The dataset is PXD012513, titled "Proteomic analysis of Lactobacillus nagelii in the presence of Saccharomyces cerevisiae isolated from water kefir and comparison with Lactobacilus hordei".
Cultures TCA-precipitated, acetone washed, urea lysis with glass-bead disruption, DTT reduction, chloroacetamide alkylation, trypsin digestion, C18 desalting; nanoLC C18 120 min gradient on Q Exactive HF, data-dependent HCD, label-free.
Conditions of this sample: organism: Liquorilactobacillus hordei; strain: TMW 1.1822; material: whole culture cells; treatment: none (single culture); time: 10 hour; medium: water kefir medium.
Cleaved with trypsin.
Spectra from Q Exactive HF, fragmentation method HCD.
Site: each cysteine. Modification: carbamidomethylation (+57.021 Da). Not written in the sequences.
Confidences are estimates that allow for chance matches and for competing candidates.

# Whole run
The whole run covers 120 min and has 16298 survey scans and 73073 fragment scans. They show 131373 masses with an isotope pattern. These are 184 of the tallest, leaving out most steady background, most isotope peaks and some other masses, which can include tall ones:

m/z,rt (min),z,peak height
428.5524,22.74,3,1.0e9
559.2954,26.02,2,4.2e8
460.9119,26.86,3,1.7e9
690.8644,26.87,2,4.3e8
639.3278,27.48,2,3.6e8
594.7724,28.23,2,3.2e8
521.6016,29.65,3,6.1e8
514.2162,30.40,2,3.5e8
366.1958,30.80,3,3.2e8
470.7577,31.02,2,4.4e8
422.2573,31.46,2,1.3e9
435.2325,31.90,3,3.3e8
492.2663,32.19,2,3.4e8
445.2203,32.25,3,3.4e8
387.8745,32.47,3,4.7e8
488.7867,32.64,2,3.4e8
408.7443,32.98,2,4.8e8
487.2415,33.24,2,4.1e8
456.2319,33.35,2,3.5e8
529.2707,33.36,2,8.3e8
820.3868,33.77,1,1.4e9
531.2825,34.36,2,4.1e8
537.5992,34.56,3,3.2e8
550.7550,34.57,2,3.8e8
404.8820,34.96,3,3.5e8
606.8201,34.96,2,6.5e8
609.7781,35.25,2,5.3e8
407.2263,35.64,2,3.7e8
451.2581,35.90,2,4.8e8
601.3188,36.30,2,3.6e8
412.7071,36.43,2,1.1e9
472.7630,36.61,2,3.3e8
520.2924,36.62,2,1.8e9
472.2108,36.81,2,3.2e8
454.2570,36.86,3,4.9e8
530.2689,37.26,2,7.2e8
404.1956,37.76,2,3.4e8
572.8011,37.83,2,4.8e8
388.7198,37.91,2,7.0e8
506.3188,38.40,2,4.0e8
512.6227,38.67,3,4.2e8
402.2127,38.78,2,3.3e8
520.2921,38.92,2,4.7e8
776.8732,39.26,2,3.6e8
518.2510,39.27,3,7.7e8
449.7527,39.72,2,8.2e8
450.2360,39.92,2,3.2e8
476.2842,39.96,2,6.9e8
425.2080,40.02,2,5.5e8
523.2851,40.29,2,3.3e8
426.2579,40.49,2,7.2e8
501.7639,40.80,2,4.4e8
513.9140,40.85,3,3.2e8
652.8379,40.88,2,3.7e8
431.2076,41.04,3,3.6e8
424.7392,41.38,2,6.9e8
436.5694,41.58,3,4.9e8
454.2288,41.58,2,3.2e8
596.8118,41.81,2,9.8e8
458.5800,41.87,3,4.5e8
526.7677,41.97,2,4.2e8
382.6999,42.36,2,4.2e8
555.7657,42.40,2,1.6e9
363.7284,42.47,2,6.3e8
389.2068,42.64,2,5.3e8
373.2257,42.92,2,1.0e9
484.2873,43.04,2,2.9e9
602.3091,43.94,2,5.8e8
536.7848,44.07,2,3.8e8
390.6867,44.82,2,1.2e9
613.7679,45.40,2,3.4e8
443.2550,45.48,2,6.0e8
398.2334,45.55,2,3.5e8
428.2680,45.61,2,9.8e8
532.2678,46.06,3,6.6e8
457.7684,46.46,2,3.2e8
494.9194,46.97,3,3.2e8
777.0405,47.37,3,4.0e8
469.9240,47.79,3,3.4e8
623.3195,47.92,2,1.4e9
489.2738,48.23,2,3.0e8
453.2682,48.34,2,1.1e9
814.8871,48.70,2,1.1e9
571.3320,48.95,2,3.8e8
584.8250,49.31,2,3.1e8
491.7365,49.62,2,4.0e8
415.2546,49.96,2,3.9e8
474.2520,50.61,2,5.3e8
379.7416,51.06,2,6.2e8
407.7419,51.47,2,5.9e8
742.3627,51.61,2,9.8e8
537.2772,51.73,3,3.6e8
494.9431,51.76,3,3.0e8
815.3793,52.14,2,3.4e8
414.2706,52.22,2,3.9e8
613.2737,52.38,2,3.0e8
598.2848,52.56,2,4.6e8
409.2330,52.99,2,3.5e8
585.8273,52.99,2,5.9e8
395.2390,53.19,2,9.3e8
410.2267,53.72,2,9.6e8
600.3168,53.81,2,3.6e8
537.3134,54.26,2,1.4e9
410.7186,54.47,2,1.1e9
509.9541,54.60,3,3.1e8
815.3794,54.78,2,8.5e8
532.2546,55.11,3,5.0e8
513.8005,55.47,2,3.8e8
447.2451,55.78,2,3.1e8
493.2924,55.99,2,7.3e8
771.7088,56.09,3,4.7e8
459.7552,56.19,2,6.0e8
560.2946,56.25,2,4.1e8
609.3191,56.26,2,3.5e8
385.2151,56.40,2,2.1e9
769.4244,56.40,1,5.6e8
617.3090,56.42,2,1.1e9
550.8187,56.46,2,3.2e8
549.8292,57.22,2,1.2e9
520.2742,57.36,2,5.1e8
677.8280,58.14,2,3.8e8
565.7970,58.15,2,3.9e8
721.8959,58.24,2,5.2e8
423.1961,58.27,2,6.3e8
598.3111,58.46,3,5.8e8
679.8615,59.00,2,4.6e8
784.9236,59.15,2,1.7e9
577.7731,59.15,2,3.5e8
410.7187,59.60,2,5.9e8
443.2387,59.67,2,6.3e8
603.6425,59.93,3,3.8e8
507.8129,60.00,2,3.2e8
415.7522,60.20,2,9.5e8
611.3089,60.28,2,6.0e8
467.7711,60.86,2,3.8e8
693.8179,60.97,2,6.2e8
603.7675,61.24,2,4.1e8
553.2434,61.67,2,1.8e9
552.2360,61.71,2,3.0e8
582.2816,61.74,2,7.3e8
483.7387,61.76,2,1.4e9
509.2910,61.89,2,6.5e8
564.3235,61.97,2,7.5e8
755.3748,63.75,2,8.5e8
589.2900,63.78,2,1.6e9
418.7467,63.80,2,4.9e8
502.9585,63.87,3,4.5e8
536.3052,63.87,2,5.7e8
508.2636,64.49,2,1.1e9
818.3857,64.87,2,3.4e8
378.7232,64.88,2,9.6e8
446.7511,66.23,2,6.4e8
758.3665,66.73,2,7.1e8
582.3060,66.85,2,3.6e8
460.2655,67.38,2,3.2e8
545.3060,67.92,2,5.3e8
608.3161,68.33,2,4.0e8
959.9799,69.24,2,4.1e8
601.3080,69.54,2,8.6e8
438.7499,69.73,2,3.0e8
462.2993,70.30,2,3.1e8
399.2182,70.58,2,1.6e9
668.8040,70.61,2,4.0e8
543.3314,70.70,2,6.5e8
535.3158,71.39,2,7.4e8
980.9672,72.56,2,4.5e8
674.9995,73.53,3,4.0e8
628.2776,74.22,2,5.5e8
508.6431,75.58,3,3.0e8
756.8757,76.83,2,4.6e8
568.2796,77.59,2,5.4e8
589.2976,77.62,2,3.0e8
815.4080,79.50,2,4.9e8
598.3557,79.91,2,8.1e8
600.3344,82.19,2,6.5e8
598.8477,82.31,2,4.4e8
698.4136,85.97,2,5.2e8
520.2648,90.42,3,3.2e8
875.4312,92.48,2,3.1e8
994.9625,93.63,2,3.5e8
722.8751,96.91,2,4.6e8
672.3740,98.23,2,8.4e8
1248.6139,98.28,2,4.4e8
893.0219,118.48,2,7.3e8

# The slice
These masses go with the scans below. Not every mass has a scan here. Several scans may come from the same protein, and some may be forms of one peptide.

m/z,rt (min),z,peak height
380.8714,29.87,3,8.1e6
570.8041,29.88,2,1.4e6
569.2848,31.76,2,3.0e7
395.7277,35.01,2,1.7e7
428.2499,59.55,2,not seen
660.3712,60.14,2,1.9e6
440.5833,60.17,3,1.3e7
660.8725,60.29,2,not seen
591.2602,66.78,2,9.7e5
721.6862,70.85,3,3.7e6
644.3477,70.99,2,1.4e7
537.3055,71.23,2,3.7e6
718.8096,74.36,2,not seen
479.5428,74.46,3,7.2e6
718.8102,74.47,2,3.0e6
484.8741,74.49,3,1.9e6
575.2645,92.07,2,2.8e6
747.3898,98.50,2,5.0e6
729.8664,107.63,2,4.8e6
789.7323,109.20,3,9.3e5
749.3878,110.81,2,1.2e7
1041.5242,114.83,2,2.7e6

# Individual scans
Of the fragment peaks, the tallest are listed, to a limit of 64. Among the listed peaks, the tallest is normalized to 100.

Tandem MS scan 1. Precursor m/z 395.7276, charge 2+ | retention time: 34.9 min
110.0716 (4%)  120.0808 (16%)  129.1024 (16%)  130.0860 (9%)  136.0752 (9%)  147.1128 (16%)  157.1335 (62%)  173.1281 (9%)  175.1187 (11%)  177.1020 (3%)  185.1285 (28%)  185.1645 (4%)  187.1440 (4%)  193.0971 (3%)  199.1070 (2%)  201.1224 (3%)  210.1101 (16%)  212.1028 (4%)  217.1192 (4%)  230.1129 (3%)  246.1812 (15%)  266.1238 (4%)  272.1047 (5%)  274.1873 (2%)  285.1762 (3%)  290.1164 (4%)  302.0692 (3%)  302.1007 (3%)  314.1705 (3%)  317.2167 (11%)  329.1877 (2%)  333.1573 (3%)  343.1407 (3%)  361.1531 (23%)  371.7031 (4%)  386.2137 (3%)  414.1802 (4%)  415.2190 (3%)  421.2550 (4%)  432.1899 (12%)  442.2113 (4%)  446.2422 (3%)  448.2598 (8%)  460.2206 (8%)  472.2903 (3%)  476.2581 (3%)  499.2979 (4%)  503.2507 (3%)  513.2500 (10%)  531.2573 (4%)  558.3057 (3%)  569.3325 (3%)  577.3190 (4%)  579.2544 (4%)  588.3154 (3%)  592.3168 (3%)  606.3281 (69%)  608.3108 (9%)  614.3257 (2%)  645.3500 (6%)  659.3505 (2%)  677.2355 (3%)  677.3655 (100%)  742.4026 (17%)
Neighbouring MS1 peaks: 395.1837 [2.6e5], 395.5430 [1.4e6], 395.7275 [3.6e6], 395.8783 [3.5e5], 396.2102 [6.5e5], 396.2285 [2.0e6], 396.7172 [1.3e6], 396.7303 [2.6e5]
Call: IAGTMAVK (99%)
Matched peaks:
147.1128  y1
246.1812  y2
317.2167  y3
448.2598  y4
606.3281  y6
677.3655  y7
185.1285  b2
129.1024  y1-18
130.0860  y1-17
588.3154  y6-18
659.3505  y7-18
157.1335  a2
212.1028  internal AGT-18
230.1129  internal AGT
272.1047  internal GTM-18
290.1164  internal GTM
361.1531  internal AGTM

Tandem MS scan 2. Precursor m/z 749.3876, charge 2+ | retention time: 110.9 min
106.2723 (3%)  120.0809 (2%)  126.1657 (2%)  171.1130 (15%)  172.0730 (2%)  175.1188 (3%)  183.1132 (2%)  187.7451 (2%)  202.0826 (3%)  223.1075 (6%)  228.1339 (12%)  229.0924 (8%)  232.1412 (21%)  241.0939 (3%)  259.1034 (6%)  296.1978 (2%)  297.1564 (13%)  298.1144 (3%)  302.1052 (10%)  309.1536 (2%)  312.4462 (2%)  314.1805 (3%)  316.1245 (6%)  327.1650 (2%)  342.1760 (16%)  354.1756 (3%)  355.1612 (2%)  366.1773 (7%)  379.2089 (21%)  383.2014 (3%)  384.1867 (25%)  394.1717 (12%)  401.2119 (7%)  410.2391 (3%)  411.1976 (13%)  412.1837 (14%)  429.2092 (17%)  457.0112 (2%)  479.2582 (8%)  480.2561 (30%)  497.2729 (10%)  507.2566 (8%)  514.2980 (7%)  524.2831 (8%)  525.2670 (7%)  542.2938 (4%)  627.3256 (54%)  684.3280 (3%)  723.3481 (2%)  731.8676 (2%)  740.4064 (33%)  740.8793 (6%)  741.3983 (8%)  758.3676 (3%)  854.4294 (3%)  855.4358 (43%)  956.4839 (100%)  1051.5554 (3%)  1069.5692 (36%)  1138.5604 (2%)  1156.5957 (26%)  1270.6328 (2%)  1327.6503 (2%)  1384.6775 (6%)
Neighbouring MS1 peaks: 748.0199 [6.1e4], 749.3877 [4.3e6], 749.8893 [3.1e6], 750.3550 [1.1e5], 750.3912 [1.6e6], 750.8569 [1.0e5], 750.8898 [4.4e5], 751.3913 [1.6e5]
Call: LGGNSLTDIFTFGR (99%)
Matched peaks:
175.1188  y1
232.1412  y2
379.2089  y3
480.2561  y4
627.3256  y5
740.4064  y6
855.4358  y7
956.4839  y8
1069.5692  y9
1156.5957  y10
1270.6328  y11
1384.6775  y13
171.1130  b2
228.1339  b3
342.1760  b4
429.2092  b5
542.2938  b6
758.3676  b8
1051.5554  y9-18
684.3280  y13-17^2
411.1976  b5-18
412.1837  b5-17
524.2831  b6-18
525.2670  b6-17
854.4294  b9-17
314.1805  a4
401.2119  a5
514.2980  a6
740.8793  precursor-17^2
172.0730  internal GN
202.0826  internal NS
229.0924  internal GGN
241.0939  internal GNS-18
259.1034  internal GNS
316.1245  internal GGNS
120.0809  imm. F

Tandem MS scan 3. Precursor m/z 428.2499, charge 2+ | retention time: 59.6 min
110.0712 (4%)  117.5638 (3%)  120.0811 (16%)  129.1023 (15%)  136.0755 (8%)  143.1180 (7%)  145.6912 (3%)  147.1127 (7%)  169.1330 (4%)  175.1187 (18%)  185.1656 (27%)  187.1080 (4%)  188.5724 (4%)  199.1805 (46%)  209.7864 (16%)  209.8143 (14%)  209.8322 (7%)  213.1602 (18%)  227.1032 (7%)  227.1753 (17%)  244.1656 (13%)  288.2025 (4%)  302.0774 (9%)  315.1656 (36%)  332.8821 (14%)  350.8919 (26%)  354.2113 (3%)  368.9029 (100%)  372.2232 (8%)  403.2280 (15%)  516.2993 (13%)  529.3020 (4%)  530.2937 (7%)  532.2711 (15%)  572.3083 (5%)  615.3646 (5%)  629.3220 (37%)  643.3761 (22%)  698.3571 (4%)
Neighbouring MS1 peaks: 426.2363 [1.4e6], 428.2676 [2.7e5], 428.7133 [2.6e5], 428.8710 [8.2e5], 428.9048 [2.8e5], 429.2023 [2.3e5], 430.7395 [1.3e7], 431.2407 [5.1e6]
Call: LLPEIDR (65%); other (35%)
Matched peaks:
175.1187  y1
403.2280  y3
532.2711  y4
629.3220  y5
315.1656  y5^2
227.1753  b2
199.1805  a2

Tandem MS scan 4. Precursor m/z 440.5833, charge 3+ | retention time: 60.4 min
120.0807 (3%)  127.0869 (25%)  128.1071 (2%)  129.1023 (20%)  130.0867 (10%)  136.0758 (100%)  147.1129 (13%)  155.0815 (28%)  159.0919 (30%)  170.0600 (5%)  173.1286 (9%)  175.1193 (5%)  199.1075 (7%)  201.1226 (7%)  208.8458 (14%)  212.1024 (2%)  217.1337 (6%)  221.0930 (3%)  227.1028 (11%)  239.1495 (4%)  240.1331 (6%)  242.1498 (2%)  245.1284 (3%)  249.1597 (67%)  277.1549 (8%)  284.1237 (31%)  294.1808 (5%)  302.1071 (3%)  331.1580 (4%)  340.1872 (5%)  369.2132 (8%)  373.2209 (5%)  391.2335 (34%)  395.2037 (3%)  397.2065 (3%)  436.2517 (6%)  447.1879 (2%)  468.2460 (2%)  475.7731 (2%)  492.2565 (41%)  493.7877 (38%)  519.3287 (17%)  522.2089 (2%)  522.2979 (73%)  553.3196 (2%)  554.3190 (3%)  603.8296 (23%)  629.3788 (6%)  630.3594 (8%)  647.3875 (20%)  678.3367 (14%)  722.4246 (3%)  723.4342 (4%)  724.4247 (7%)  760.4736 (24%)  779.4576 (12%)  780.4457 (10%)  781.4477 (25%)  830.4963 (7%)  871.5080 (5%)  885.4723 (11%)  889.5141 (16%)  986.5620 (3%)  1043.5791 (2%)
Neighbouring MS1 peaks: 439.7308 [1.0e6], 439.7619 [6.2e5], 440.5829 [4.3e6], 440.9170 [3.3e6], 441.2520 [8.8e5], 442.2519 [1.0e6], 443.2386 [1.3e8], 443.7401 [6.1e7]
Call: LYGPEIQKPFK (99%)
Matched peaks:
147.1129  y1
294.1808  y2
391.2335  y3
519.3287  y4
647.3875  y5
760.4736  y6
889.5141  y7
986.5620  y8
493.7877  y8^2
1043.5791  y9
522.2979  y9^2
603.8296  y10^2
277.1549  b2
129.1023  y1-18
130.0867  y1-17
373.2209  y3-18
630.3594  y5-17
871.5080  y7-18
436.2517  y7-18^2
249.1597  a2
127.0869  internal GP-28
155.0815  internal GP
199.1075  internal PE-28
217.1337  internal PF-28
221.0930  internal YG
227.1028  internal PE
242.1498  internal IQ
245.1284  internal PF
284.1237  internal GPE
340.1872  internal PEI
397.2065  internal GPEI
447.1879  internal YGPE
468.2460  internal PEIQ
120.0807  imm. F
136.0758  imm. Y

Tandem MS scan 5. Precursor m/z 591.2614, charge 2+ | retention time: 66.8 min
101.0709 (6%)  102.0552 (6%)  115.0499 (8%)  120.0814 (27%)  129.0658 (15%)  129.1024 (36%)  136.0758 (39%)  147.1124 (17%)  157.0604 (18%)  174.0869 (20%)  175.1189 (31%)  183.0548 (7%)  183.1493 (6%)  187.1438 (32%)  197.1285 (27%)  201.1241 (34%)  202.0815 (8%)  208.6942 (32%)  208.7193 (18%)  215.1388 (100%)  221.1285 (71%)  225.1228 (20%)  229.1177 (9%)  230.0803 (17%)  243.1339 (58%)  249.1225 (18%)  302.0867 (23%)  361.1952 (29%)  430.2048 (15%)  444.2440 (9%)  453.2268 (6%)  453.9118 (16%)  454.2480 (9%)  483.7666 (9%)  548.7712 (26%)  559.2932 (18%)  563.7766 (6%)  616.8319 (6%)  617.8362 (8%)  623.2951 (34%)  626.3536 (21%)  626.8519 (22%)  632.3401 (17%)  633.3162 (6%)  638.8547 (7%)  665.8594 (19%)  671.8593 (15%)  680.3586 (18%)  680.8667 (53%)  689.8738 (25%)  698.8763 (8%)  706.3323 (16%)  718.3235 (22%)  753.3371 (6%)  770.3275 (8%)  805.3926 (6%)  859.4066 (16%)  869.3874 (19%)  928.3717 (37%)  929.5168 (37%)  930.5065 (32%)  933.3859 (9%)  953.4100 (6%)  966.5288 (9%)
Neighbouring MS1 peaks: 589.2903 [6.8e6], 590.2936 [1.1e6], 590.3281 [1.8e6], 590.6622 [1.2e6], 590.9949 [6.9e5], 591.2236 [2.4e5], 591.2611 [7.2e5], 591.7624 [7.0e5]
Call: TFYM[Oxidation]GPM[Oxidation]FR (95%)
Matched peaks:
175.1189  y1
623.2951  y5
770.3275  y6
933.3859  y7
249.1225  b2
559.2932  y5-64
706.3323  y6-64
221.1285  a2
120.0814  imm. F
136.0758  imm. Y

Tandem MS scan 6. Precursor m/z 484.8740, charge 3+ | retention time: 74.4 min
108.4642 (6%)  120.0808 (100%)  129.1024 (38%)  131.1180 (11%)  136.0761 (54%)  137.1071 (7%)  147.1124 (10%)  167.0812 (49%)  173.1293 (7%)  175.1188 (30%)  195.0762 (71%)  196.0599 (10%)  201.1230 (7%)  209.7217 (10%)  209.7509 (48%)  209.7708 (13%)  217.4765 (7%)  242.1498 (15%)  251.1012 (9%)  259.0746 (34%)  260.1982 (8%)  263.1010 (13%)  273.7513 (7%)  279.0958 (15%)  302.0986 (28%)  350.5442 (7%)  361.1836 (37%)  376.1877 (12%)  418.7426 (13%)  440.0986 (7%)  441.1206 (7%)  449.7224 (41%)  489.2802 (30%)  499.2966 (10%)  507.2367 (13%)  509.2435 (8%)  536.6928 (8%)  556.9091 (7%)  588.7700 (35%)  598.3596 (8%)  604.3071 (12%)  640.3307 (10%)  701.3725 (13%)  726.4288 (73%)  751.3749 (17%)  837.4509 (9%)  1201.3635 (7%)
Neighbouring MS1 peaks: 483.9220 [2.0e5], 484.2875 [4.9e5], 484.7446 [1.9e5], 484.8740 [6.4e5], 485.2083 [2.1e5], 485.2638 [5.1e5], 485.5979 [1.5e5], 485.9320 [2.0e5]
Call: EM[Oxidation]YDFFDKGER (99%)
Matched peaks:
175.1188  y1
361.1836  y3
489.2802  y4
604.3071  y5
751.3749  y6
376.1877  y6^2
449.7224  y7^2
507.2367  y8^2
588.7700  y9^2
259.0746  b2-18
251.1012  internal YD-28
263.1010  internal DF
279.0958  internal YD
120.0808  imm. F
136.0761  imm. Y

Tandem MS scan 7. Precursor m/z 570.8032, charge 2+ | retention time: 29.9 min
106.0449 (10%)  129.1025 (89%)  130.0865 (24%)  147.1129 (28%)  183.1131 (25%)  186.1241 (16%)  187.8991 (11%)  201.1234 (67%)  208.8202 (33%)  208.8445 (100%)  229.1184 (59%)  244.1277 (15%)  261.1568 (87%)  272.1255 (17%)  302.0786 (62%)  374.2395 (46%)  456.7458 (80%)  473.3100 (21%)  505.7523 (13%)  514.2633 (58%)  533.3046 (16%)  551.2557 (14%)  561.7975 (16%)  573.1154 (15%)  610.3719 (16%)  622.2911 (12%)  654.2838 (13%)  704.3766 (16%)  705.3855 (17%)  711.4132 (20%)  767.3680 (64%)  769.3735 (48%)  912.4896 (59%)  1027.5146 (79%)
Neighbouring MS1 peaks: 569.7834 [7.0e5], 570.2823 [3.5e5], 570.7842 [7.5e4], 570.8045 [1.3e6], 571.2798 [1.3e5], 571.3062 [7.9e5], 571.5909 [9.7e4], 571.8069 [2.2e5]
Call: IDSNTHVLNK (99%)
Matched peaks:
147.1129  y1
261.1568  y2
374.2395  y3
473.3100  y4
610.3719  y5
711.4132  y6
912.4896  y8
456.7458  y8^2
1027.5146  y9
514.2633  y9^2
229.1184  b2
767.3680  b7
129.1025  y1-18
130.0865  y1-17
244.1277  y2-17
505.7523  y9-17^2
201.1234  a2
561.7975  precursor-18^2

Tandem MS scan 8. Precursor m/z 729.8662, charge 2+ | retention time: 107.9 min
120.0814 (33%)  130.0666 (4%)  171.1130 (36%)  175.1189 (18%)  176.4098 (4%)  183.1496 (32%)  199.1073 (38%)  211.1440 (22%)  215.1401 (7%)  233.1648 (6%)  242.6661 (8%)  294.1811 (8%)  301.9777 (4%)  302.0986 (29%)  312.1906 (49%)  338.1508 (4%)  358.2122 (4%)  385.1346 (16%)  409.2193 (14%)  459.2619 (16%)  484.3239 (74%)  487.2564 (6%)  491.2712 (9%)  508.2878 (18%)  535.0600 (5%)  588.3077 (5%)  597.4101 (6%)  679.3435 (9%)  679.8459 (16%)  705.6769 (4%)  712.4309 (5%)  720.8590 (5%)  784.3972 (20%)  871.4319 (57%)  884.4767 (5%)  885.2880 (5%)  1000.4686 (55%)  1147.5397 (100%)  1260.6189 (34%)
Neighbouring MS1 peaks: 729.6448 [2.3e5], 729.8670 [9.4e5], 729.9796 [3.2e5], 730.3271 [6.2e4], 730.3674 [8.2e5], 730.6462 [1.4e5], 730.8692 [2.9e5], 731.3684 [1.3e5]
Call: TPIFESFEVFSR (99%)
Matched peaks:
175.1189  y1
409.2193  y3
508.2878  y4
784.3972  y6
871.4319  y7
1000.4686  y8
1147.5397  y9
1260.6189  y10
679.3435  y11^2
199.1073  b2
312.1906  b3
459.2619  b4
588.3077  b5
294.1811  b3-18
171.1130  a2
720.8590  precursor-18^2
183.1496  internal PI-28
211.1440  internal PI
358.2122  internal PIF
487.2564  internal PIFE
120.0814  imm. F

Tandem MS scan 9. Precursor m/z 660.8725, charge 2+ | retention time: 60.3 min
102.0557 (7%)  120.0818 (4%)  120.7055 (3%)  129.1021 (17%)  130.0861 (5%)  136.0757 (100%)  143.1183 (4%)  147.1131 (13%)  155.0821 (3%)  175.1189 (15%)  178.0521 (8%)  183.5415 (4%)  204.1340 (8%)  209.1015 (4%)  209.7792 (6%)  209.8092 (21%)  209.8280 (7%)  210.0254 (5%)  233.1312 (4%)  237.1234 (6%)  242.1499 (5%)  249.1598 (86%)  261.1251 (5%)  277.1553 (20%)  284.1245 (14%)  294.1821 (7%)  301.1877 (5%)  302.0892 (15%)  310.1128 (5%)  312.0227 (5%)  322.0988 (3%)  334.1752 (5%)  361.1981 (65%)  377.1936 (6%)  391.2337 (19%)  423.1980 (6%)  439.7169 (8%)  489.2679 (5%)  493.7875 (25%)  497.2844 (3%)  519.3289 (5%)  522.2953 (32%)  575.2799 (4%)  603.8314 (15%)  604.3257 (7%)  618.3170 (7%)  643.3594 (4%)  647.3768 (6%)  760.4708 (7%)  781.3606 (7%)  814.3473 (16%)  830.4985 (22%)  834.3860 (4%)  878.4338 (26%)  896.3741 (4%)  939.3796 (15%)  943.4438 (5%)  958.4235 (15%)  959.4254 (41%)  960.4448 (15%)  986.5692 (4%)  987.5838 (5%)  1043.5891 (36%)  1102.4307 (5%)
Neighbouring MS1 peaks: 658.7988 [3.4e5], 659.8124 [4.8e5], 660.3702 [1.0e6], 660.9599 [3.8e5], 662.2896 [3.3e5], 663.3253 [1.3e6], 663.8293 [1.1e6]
Call: LYGPEIQKPFK with an M+1 precursor (99%)
Matched peaks:
147.1131  y1
294.1821  y2
391.2337  y3
519.3289  y4
760.4708  y6
986.5692  y8
493.7875  y8^2
1043.5891  y9
522.2953  y9^2
603.8314  y10^2
277.1553  b2
334.1752  b3
129.1021  y1-18
130.0861  y1-17
249.1598  a2
155.0821  internal GP
242.1499  internal IQ
284.1245  internal GPE
102.0557  imm. E
120.0818  imm. F
136.0757  imm. Y

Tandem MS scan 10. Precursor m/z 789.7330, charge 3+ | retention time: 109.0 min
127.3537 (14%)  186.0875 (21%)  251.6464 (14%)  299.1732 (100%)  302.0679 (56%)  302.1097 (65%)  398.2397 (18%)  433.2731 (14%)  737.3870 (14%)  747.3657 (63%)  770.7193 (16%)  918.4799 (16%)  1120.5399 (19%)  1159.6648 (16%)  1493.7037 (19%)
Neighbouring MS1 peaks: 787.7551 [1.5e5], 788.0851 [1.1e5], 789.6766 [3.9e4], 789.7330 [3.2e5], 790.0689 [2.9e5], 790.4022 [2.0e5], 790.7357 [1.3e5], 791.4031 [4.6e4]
Call: NALVAYLEPFESQLSADSKER (90%)
Matched peaks:
1120.5399  y10
1493.7037  y13
747.3657  y13^2
186.0875  b2
299.1732  b3
398.2397  b4

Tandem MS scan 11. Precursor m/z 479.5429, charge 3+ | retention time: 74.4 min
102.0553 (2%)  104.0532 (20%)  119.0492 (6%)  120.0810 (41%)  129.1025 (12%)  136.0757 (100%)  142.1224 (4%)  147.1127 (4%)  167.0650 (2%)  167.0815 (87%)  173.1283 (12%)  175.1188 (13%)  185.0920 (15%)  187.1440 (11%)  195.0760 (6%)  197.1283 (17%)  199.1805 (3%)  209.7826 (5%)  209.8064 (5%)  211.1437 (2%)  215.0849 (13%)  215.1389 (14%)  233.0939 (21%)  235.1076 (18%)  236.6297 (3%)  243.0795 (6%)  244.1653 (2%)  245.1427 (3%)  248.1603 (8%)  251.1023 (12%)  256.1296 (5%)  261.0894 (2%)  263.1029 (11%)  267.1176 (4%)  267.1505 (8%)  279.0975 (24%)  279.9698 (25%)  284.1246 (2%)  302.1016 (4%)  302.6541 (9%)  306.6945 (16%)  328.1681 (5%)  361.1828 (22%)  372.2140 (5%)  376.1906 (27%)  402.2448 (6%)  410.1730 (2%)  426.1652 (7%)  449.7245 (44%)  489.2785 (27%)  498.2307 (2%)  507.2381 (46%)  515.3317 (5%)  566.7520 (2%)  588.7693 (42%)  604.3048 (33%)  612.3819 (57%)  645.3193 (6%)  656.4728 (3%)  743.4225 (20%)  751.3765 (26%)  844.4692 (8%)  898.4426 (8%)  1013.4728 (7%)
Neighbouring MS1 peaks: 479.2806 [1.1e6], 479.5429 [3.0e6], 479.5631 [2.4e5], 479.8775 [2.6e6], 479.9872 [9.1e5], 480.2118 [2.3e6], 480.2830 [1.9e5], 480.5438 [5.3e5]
Compared with scan 6, this peptide measures about 15.99 Da lighter. The peaks in common include that scan's y3, y4, y5, y6, y6^2, y7^2, y8^2 and y9^2.
Call: EMYDFFDKGER (99%)
Matched peaks:
175.1188  y1
361.1828  y3
489.2785  y4
245.1427  y4^2
604.3048  y5
302.6541  y5^2
751.3765  y6
376.1906  y6^2
898.4426  y7
449.7245  y7^2
1013.4728  y8
507.2381  y8^2
588.7693  y9^2
261.0894  b2
236.6297  y4-17^2
498.2307  y8-18^2
243.0795  b2-18
102.0553  a1
233.0939  a2
235.1076  internal DF-28
251.1023  internal YD-28
263.1029  internal DF
279.0975  internal YD
410.1730  internal DFF
426.1652  internal YDF
104.0532  imm. M
120.0810  imm. F
136.0757  imm. Y
Looks chimeric with: ITMPLVGAR/2 at m/z 479.28, with b2 215.1389, y4 402.2448, y5 515.3317, y6 612.3819, y7 743.4225, y8 844.4692

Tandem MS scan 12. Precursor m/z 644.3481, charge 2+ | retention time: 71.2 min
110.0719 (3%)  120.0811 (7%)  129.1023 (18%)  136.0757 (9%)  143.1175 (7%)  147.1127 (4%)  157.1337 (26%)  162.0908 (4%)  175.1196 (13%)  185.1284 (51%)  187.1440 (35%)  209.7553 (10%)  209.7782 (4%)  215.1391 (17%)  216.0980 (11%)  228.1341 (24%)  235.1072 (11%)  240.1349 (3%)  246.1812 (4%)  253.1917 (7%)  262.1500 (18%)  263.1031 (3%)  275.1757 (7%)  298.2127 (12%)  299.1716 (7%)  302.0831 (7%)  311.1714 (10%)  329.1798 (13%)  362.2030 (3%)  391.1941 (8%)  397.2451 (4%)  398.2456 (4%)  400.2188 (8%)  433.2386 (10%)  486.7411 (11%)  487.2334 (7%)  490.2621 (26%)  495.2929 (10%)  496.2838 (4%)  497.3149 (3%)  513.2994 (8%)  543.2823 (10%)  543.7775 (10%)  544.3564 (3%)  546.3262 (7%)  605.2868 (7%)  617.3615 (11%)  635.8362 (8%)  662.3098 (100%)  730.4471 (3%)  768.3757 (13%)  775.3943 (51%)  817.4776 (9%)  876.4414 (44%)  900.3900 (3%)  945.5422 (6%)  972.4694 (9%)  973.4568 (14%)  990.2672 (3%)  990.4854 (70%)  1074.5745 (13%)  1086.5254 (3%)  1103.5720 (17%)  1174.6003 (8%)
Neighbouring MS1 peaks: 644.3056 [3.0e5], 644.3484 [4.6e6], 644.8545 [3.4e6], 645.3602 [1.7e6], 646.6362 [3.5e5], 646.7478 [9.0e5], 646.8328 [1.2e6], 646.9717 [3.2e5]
Call: LAINTLGDVESR (99%)
Matched peaks:
175.1196  y1
262.1500  y2
391.1941  y3
490.2621  y4
605.2868  y5
662.3098  y6
775.3943  y7
876.4414  y8
990.4854  y9
1103.5720  y10
1174.6003  y11
185.1284  b2
298.2127  b3
513.2994  b5
972.4694  y9-18
973.4568  y9-17
486.7411  y9-18^2
487.2334  y9-17^2
543.2823  y10-18^2
543.7775  y10-17^2
495.2929  b5-18
157.1337  a2
635.8362  precursor-17^2
187.1440  internal TL-28
215.1391  internal TL
216.0980  internal NT
228.1341  internal IN
299.1716  internal AIN
311.1714  internal INT-18
329.1798  internal INT
400.2188  internal AINT

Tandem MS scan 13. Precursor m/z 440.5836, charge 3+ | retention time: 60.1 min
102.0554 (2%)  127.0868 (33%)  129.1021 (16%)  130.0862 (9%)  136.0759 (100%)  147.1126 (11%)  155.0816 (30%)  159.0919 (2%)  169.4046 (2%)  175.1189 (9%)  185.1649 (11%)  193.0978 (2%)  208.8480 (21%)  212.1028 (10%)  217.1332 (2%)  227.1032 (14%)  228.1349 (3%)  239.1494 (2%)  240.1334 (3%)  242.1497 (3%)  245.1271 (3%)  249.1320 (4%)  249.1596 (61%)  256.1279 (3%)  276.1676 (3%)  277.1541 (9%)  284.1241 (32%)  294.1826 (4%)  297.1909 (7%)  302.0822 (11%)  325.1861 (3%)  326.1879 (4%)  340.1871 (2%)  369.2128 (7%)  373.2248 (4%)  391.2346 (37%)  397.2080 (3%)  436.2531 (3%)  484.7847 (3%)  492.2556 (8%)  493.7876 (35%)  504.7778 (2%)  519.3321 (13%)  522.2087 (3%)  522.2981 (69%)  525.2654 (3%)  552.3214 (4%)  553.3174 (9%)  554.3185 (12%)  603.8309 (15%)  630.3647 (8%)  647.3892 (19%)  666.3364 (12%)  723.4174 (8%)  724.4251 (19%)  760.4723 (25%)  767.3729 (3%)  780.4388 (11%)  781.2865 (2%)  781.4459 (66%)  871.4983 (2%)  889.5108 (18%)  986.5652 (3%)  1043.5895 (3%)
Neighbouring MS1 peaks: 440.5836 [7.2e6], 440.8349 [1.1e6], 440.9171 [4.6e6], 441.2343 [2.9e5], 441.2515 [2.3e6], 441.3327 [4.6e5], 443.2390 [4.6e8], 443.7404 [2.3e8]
Same precursor as scan 4 and at about the same time. Recurring here: scan 4's y5, y6, y7, y8, y8^2, y9, y9^2 and y10^2.
Call: LYGPEIQKPFK (99%)
Matched peaks:
147.1126  y1
294.1826  y2
391.2346  y3
519.3321  y4
647.3892  y5
760.4723  y6
889.5108  y7
986.5652  y8
493.7876  y8^2
1043.5895  y9
522.2981  y9^2
603.8309  y10^2
277.1541  b2
129.1021  y1-18
130.0862  y1-17
373.2248  y3-18
630.3647  y5-17
871.4983  y7-18
436.2531  y7-18^2
484.7847  y8-18^2
504.7778  b9-18^2
249.1596  a2
127.0868  internal GP-28
155.0816  internal GP
217.1332  internal PF-28
227.1032  internal PE
242.1497  internal IQ
245.1271  internal PF
284.1241  internal GPE
340.1871  internal PEI
397.2080  internal GPEI
102.0554  imm. E
136.0759  imm. Y

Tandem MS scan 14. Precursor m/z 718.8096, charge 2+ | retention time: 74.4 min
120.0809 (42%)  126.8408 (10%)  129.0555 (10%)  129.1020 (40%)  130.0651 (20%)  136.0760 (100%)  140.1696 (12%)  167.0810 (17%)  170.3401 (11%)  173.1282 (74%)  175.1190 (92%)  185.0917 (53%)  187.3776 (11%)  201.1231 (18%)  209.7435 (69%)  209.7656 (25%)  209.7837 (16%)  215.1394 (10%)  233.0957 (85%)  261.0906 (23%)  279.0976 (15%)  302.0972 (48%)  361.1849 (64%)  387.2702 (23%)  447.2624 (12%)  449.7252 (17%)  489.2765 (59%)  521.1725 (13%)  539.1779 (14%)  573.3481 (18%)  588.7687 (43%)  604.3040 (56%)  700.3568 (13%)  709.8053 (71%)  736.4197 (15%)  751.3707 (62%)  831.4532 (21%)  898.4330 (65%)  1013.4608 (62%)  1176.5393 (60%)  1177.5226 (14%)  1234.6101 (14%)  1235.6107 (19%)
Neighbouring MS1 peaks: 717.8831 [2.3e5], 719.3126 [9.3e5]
Same neutral mass as scan 11, at another charge and at about the same time. The peaks in common include scan 11's y3, y4, y5, y6, y7, y7^2, y8 and y9^2.
Call: EMYDFFDKGER (99%)
Matched peaks:
175.1190  y1
361.1849  y3
489.2765  y4
604.3040  y5
751.3707  y6
898.4330  y7
449.7252  y7^2
1013.4608  y8
1176.5393  y9
588.7687  y9^2
261.0906  b2
539.1779  b4
521.1725  b4-18
233.0957  a2
709.8053  precursor-18^2
279.0976  internal YD
120.0809  imm. F
136.0760  imm. Y

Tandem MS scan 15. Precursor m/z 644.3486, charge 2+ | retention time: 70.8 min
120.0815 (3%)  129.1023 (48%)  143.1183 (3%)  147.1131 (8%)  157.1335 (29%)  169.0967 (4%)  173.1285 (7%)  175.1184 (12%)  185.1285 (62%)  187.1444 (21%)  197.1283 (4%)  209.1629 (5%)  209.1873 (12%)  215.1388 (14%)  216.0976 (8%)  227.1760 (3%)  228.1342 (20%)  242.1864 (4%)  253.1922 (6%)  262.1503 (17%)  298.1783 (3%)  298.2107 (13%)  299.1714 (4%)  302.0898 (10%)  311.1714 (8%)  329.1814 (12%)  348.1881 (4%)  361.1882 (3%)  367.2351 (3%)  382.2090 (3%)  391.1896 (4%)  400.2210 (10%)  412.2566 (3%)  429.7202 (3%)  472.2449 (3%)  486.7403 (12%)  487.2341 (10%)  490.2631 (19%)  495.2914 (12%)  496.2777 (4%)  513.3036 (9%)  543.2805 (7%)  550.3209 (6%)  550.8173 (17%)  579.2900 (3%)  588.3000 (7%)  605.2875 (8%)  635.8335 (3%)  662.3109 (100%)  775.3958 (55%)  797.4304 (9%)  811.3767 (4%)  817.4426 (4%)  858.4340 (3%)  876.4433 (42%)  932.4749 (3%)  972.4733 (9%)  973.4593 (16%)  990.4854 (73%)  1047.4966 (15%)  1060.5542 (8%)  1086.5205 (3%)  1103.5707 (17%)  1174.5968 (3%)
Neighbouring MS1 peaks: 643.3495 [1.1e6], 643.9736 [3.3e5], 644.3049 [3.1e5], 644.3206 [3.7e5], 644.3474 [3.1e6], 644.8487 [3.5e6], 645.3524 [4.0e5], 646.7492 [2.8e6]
The same precursor as scan 12 and at about the same time. Shared peaks include that scan's y4, y5, y6, y7, y8, y9, y10 and y11.
Call: LAINTLGDVESR (99%)
Matched peaks:
175.1184  y1
262.1503  y2
391.1896  y3
490.2631  y4
605.2875  y5
662.3109  y6
775.3958  y7
876.4433  y8
990.4854  y9
1103.5707  y10
1174.5968  y11
185.1285  b2
298.2107  b3
412.2566  b4
513.3036  b5
472.2449  y4-18
858.4340  y8-18
429.7202  y8-18^2
972.4733  y9-18
973.4593  y9-17
486.7403  y9-18^2
487.2341  y9-17^2
543.2805  y10-18^2
579.2900  y11-17^2
495.2914  b5-18
496.2777  b5-17
157.1335  a2
635.8335  precursor-17^2
187.1444  internal TL-28
197.1283  internal TL-18
215.1388  internal TL
216.0976  internal NT
228.1342  internal IN
299.1714  internal AIN
311.1714  internal INT-18
329.1814  internal INT
400.2210  internal AINT

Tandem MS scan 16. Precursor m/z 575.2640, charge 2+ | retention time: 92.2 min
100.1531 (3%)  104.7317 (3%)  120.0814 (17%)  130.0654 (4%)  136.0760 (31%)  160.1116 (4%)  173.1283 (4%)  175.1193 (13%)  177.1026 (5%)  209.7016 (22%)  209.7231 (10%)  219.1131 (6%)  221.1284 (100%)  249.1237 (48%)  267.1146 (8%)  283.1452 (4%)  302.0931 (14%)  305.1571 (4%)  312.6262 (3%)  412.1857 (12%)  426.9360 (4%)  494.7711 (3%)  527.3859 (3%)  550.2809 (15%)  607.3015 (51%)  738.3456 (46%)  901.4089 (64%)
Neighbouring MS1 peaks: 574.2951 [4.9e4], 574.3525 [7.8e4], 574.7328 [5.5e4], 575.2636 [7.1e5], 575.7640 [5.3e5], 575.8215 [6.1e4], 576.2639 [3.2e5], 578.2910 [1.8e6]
Compared with scan 5, this peptide measures about 31.99 Da lighter. The peaks in common include that scan's b2 and y1. Moved by the same mass: that scan's y6 to 738.3456, y7 to 901.4089.
Call: TFYMGPMFR (99%)
Matched peaks:
175.1193  y1
550.2809  y4
607.3015  y5
738.3456  y6
901.4089  y7
249.1237  b2
412.1857  b3
305.1571  y2-17
221.1284  a2
120.0814  imm. F
136.0760  imm. Y

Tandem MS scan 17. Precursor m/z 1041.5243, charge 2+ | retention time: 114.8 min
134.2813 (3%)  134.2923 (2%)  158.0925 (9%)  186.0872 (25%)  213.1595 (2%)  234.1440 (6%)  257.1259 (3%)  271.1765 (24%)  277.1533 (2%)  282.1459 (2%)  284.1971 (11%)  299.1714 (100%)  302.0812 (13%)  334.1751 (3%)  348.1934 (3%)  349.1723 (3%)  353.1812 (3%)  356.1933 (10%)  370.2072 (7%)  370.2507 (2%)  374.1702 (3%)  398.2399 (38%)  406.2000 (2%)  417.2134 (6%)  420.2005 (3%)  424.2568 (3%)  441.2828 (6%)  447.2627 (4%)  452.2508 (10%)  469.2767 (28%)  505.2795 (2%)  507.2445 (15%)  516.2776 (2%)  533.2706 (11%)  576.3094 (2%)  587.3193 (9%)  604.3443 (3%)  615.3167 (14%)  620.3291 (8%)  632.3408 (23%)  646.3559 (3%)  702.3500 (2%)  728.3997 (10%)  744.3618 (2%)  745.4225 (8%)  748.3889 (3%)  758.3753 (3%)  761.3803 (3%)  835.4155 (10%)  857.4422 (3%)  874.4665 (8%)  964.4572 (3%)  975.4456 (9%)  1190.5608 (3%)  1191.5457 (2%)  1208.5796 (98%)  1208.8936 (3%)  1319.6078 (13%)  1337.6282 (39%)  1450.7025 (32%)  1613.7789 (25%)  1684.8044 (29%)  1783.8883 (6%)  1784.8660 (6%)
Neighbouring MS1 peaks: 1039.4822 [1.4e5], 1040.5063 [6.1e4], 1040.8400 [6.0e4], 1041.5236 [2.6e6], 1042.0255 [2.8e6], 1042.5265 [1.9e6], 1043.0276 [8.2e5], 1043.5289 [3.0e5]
Against scan 10, this peptide measures about 285.14 Da lighter. Shared peaks include scan 10's b2, b3 and b4. Shifted by that mass: scan 10's y10 to 835.4155 (y8 here), y13 to 1208.5796 (y11 here).
Call: NALVAYLEPFESQLSADSK (99%)
Matched peaks:
234.1440  y2
349.1723  y3
507.2445  y5
620.3291  y6
748.3889  y7
835.4155  y8
964.4572  y9
1208.5796  y11
1337.6282  y12
1450.7025  y13
1613.7789  y14
1684.8044  y15
1783.8883  y16
186.0872  b2
299.1714  b3
398.2399  b4
469.2767  b5
632.3408  b6
745.4225  b7
874.4665  b8
1190.5608  y11-18
1191.5457  y11-17
1319.6078  y12-18
282.1459  b3-17
452.2508  b5-17
615.3167  b6-17
728.3997  b7-17
857.4422  b8-17
158.0925  a2
271.1765  a3
441.2828  a5
604.3443  a6
213.1595  internal LV
277.1533  internal YL
284.1971  internal ALV
334.1751  internal VAY
348.1934  internal AYL
374.1702  internal EPF
406.2000  internal YLE
447.2627  internal LVAY
702.3500  internal PFESQL

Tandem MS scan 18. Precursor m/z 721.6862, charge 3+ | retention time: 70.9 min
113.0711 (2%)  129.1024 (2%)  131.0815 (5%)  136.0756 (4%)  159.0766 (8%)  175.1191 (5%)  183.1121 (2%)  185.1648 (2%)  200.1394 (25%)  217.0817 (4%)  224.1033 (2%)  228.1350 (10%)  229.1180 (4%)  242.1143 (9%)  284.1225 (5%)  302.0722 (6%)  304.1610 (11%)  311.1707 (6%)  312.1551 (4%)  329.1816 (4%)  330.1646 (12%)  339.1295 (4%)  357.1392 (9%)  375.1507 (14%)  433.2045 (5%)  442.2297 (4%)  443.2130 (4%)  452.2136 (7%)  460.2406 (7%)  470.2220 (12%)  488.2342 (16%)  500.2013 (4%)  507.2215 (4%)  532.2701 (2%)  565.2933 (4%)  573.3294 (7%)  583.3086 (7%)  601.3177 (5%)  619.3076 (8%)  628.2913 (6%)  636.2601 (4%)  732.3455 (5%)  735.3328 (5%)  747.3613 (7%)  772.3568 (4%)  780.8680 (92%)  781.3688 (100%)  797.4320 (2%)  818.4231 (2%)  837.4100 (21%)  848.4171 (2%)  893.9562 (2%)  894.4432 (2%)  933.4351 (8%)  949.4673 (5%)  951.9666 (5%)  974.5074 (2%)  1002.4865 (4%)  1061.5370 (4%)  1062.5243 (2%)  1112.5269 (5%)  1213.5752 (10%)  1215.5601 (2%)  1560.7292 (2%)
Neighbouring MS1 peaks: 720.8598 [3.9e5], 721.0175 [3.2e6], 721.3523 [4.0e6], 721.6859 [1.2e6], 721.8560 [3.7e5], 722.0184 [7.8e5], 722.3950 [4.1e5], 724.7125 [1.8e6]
Call: GTTDIIPGESEKWQSVEER with an M+2 precursor (99%)
Matched peaks:
175.1191  y1
304.1610  y2
433.2045  y3
532.2701  y4
619.3076  y5
747.3613  y6
933.4351  y7
1061.5370  y8
732.3455  y12^2
1560.7292  y13
780.8680  y13^2
837.4100  y14^2
893.9562  y15^2
159.0766  b2
375.1507  b4
488.2342  b5
601.3177  b6
772.3568  y13-17^2
242.1143  b3-18
357.1392  b4-18
470.2220  b5-18
583.3086  b6-18
131.0815  a2
460.2406  a5
217.0817  internal TD
229.1180  internal DI
284.1225  internal PGE
312.1551  internal TDI-18
330.1646  internal TDI
500.2013  internal PGESE
628.2913  internal PGESEK
781.3688  y13^2 13C

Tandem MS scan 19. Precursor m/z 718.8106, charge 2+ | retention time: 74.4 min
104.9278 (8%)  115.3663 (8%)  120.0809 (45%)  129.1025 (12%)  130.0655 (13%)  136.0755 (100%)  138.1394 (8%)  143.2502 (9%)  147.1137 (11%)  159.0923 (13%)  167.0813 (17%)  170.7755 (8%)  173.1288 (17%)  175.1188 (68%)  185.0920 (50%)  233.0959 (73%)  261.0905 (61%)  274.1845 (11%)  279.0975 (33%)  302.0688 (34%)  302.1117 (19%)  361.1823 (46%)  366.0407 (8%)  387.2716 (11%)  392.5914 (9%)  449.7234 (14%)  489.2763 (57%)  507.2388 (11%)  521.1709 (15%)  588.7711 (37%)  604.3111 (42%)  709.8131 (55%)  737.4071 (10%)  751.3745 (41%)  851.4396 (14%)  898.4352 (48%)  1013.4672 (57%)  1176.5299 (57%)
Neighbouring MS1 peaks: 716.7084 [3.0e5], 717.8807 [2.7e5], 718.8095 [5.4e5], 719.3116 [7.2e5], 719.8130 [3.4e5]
Same neutral mass as scan 11, in a different charge state and at about the same time. Shared peaks include that scan's y4, y5, y6, y7, y7^2, y8, y8^2 and y9^2.
Call: EMYDFFDKGER (99%)
Matched peaks:
175.1188  y1
361.1823  y3
489.2763  y4
604.3111  y5
751.3745  y6
898.4352  y7
449.7234  y7^2
1013.4672  y8
507.2388  y8^2
1176.5299  y9
588.7711  y9^2
261.0905  b2
521.1709  b4-18
233.0959  a2
709.8131  precursor-18^2
279.0975  internal YD
120.0809  imm. F
136.0755  imm. Y

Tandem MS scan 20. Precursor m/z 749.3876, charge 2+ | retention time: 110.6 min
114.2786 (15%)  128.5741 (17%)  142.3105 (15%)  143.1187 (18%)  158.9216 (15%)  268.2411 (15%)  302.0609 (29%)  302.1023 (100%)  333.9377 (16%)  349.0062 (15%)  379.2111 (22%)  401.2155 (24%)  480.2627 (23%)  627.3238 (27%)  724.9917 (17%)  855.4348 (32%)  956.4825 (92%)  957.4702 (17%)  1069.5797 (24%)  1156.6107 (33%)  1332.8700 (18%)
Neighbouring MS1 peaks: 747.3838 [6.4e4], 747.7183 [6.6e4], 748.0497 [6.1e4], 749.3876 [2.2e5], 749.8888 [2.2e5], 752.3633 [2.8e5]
The same precursor as scan 2 and at about the same time. The peaks in common include scan 2's y3, y4, y5, y7, y8, y9 and y10.
Call: LGGNSLTDIFTFGR (99%)
Matched peaks:
379.2111  y3
480.2627  y4
627.3238  y5
855.4348  y7
956.4825  y8
1069.5797  y9
1156.6107  y10
143.1187  a2

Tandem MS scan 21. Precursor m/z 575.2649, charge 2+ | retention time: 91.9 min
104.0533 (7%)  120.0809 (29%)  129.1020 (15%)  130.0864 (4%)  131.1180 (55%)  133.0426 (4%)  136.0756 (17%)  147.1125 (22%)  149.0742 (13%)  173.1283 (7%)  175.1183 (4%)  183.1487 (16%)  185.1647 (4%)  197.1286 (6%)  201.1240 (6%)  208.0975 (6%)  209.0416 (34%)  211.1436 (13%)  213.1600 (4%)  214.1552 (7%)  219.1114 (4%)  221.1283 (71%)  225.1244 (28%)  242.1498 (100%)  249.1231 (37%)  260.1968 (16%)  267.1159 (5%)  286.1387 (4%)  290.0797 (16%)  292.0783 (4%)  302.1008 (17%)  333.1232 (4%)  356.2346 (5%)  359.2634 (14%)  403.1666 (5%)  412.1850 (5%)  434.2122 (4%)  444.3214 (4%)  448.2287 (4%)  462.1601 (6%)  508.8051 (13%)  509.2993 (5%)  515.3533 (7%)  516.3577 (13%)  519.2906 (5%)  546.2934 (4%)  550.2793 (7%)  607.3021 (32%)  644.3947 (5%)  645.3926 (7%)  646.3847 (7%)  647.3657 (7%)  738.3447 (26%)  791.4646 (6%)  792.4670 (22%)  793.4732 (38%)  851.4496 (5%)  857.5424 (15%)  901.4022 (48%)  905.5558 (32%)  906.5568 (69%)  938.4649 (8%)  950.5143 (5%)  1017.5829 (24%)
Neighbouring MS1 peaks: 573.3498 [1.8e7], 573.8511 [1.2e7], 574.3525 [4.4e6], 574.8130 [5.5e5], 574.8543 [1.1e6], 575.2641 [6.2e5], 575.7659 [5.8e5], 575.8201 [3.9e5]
Same precursor as scan 16 and at about the same time. Recurring here: that scan's b2, b3, y1, y4, y5, y6 and y7.
Call: TFYMGPMFR (99%)
Matched peaks:
175.1183  y1
550.2793  y4
607.3021  y5
738.3447  y6
901.4022  y7
249.1231  b2
412.1850  b3
221.1283  a2
104.0533  imm. M
120.0809  imm. F
136.0756  imm. Y

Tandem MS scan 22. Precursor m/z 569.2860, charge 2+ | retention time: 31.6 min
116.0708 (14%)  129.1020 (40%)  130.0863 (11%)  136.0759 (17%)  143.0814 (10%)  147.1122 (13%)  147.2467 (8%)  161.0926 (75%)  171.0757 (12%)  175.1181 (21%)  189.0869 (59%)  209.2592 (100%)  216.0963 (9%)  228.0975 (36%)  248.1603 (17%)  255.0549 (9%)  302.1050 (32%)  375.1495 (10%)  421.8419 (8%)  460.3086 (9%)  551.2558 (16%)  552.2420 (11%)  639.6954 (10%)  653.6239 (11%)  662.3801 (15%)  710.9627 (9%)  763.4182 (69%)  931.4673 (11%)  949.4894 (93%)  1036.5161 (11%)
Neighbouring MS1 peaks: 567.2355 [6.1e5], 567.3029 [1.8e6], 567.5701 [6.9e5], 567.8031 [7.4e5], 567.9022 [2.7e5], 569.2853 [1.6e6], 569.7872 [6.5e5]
Call: TSGETSDIVTK (99%)
Matched peaks:
147.1122  y1
248.1603  y2
460.3086  y4
662.3801  y6
763.4182  y7
949.4894  y9
1036.5161  y10
189.0869  b2
375.1495  b4
129.1020  y1-18
130.0863  y1-17
931.4673  y9-18
171.0757  b2-18
228.0975  b3-18
161.0926  a2

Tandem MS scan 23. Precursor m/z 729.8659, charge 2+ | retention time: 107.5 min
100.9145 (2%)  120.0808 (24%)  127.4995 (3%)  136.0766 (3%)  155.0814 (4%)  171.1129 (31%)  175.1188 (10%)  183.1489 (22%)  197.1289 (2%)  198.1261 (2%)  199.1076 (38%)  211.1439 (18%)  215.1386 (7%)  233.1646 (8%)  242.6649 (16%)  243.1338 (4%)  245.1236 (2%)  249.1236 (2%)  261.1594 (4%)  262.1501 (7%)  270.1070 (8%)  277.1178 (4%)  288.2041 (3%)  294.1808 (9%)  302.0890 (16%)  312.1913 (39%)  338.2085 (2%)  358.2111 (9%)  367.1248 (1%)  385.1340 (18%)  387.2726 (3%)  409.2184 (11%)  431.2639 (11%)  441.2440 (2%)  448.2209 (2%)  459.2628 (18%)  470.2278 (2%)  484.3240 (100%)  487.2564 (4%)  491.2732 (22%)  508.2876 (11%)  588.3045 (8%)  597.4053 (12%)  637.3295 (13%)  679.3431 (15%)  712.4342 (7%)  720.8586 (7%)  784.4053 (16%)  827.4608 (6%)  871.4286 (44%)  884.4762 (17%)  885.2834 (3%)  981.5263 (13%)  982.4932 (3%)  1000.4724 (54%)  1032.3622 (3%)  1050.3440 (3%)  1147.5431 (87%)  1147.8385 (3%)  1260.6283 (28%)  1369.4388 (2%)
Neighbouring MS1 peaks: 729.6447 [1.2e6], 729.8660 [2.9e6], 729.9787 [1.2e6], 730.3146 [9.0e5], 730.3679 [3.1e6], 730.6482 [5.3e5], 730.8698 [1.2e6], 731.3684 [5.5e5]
Same precursor as scan 8 and at about the same time. Recurring here: that scan's y3, y4, y6, y7, y8, y9, y10 and y11^2.
Call: TPIFESFEVFSR (99%)
Matched peaks:
175.1188  y1
262.1501  y2
409.2184  y3
508.2876  y4
637.3295  y5
784.4053  y6
871.4286  y7
1000.4724  y8
1147.5431  y9
1260.6283  y10
679.3431  y11^2
199.1076  b2
312.1913  b3
459.2628  b4
588.3045  b5
245.1236  y2-17
294.1808  b3-18
441.2440  b4-18
171.1129  a2
431.2639  a4
720.8586  precursor-18^2
183.1489  internal PI-28
211.1439  internal PI
233.1646  internal IF-28
249.1236  internal FE-28
261.1594  internal IF
277.1178  internal FE
358.2111  internal PIF
487.2564  internal PIFE
120.0808  imm. F

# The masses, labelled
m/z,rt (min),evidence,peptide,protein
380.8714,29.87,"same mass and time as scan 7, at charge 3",IDSNTHVLNK,Urocanate reductase (A0A3Q8CL48)
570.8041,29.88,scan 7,IDSNTHVLNK,Urocanate reductase (A0A3Q8CL48)
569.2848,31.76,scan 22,TSGETSDIVTK,hisS
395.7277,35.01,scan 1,IAGTMAVK,Urocanate reductase (A0A3Q8CL48)
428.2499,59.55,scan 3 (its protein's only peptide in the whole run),LLPEIDR (uncertain),"MerR family transcriptional regulator (A0A3S6QPW4), if the peptide is right (rests on one peptide)"
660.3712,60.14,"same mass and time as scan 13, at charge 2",LYGPEIQKPFK,hisS
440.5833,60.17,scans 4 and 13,LYGPEIQKPFK,hisS
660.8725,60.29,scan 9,LYGPEIQKPFK with an M+1 precursor,hisS
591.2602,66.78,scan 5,TFYM[Oxidation]GPM[Oxidation]FR,hisS
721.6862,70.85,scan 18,GTTDIIPGESEKWQSVEER with an M+2 precursor,hisS
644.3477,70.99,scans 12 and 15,LAINTLGDVESR,hisS
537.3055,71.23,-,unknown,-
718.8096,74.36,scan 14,EMYDFFDKGER,hisS
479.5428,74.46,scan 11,EMYDFFDKGER,hisS
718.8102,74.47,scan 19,EMYDFFDKGER,hisS
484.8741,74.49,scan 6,EM[Oxidation]YDFFDKGER,hisS
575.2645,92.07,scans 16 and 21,TFYMGPMFR,hisS
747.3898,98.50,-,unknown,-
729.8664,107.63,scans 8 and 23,TPIFESFEVFSR,hisS
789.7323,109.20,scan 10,NALVAYLEPFESQLSADSKER,hisS
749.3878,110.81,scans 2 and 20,LGGNSLTDIFTFGR,Urocanate reductase (A0A3Q8CL48)
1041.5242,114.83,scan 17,NALVAYLEPFESQLSADSK,hisS

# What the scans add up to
- Scans 1, 2, 7 and 20: 3 peptides of Urocanate reductase (BSQ49_01200, A0A3Q8CL48, Liquorilactobacillus hordei). These scans cover residues 747-756 and 780-801 of its 806 residues.
- Scans 4, 5, 6, 8, 9, 10, 11, 12, 13, 14, 15, 16, 17, 18, 19, 21, 22 and 23: 9 peptides of Histidine--tRNA ligase (hisS, A0A3Q8CSX6, Liquorilactobacillus hordei). These scans cover residues 8-26, 41-74, 95-114, 163-174 and 179-199 of its 433 residues.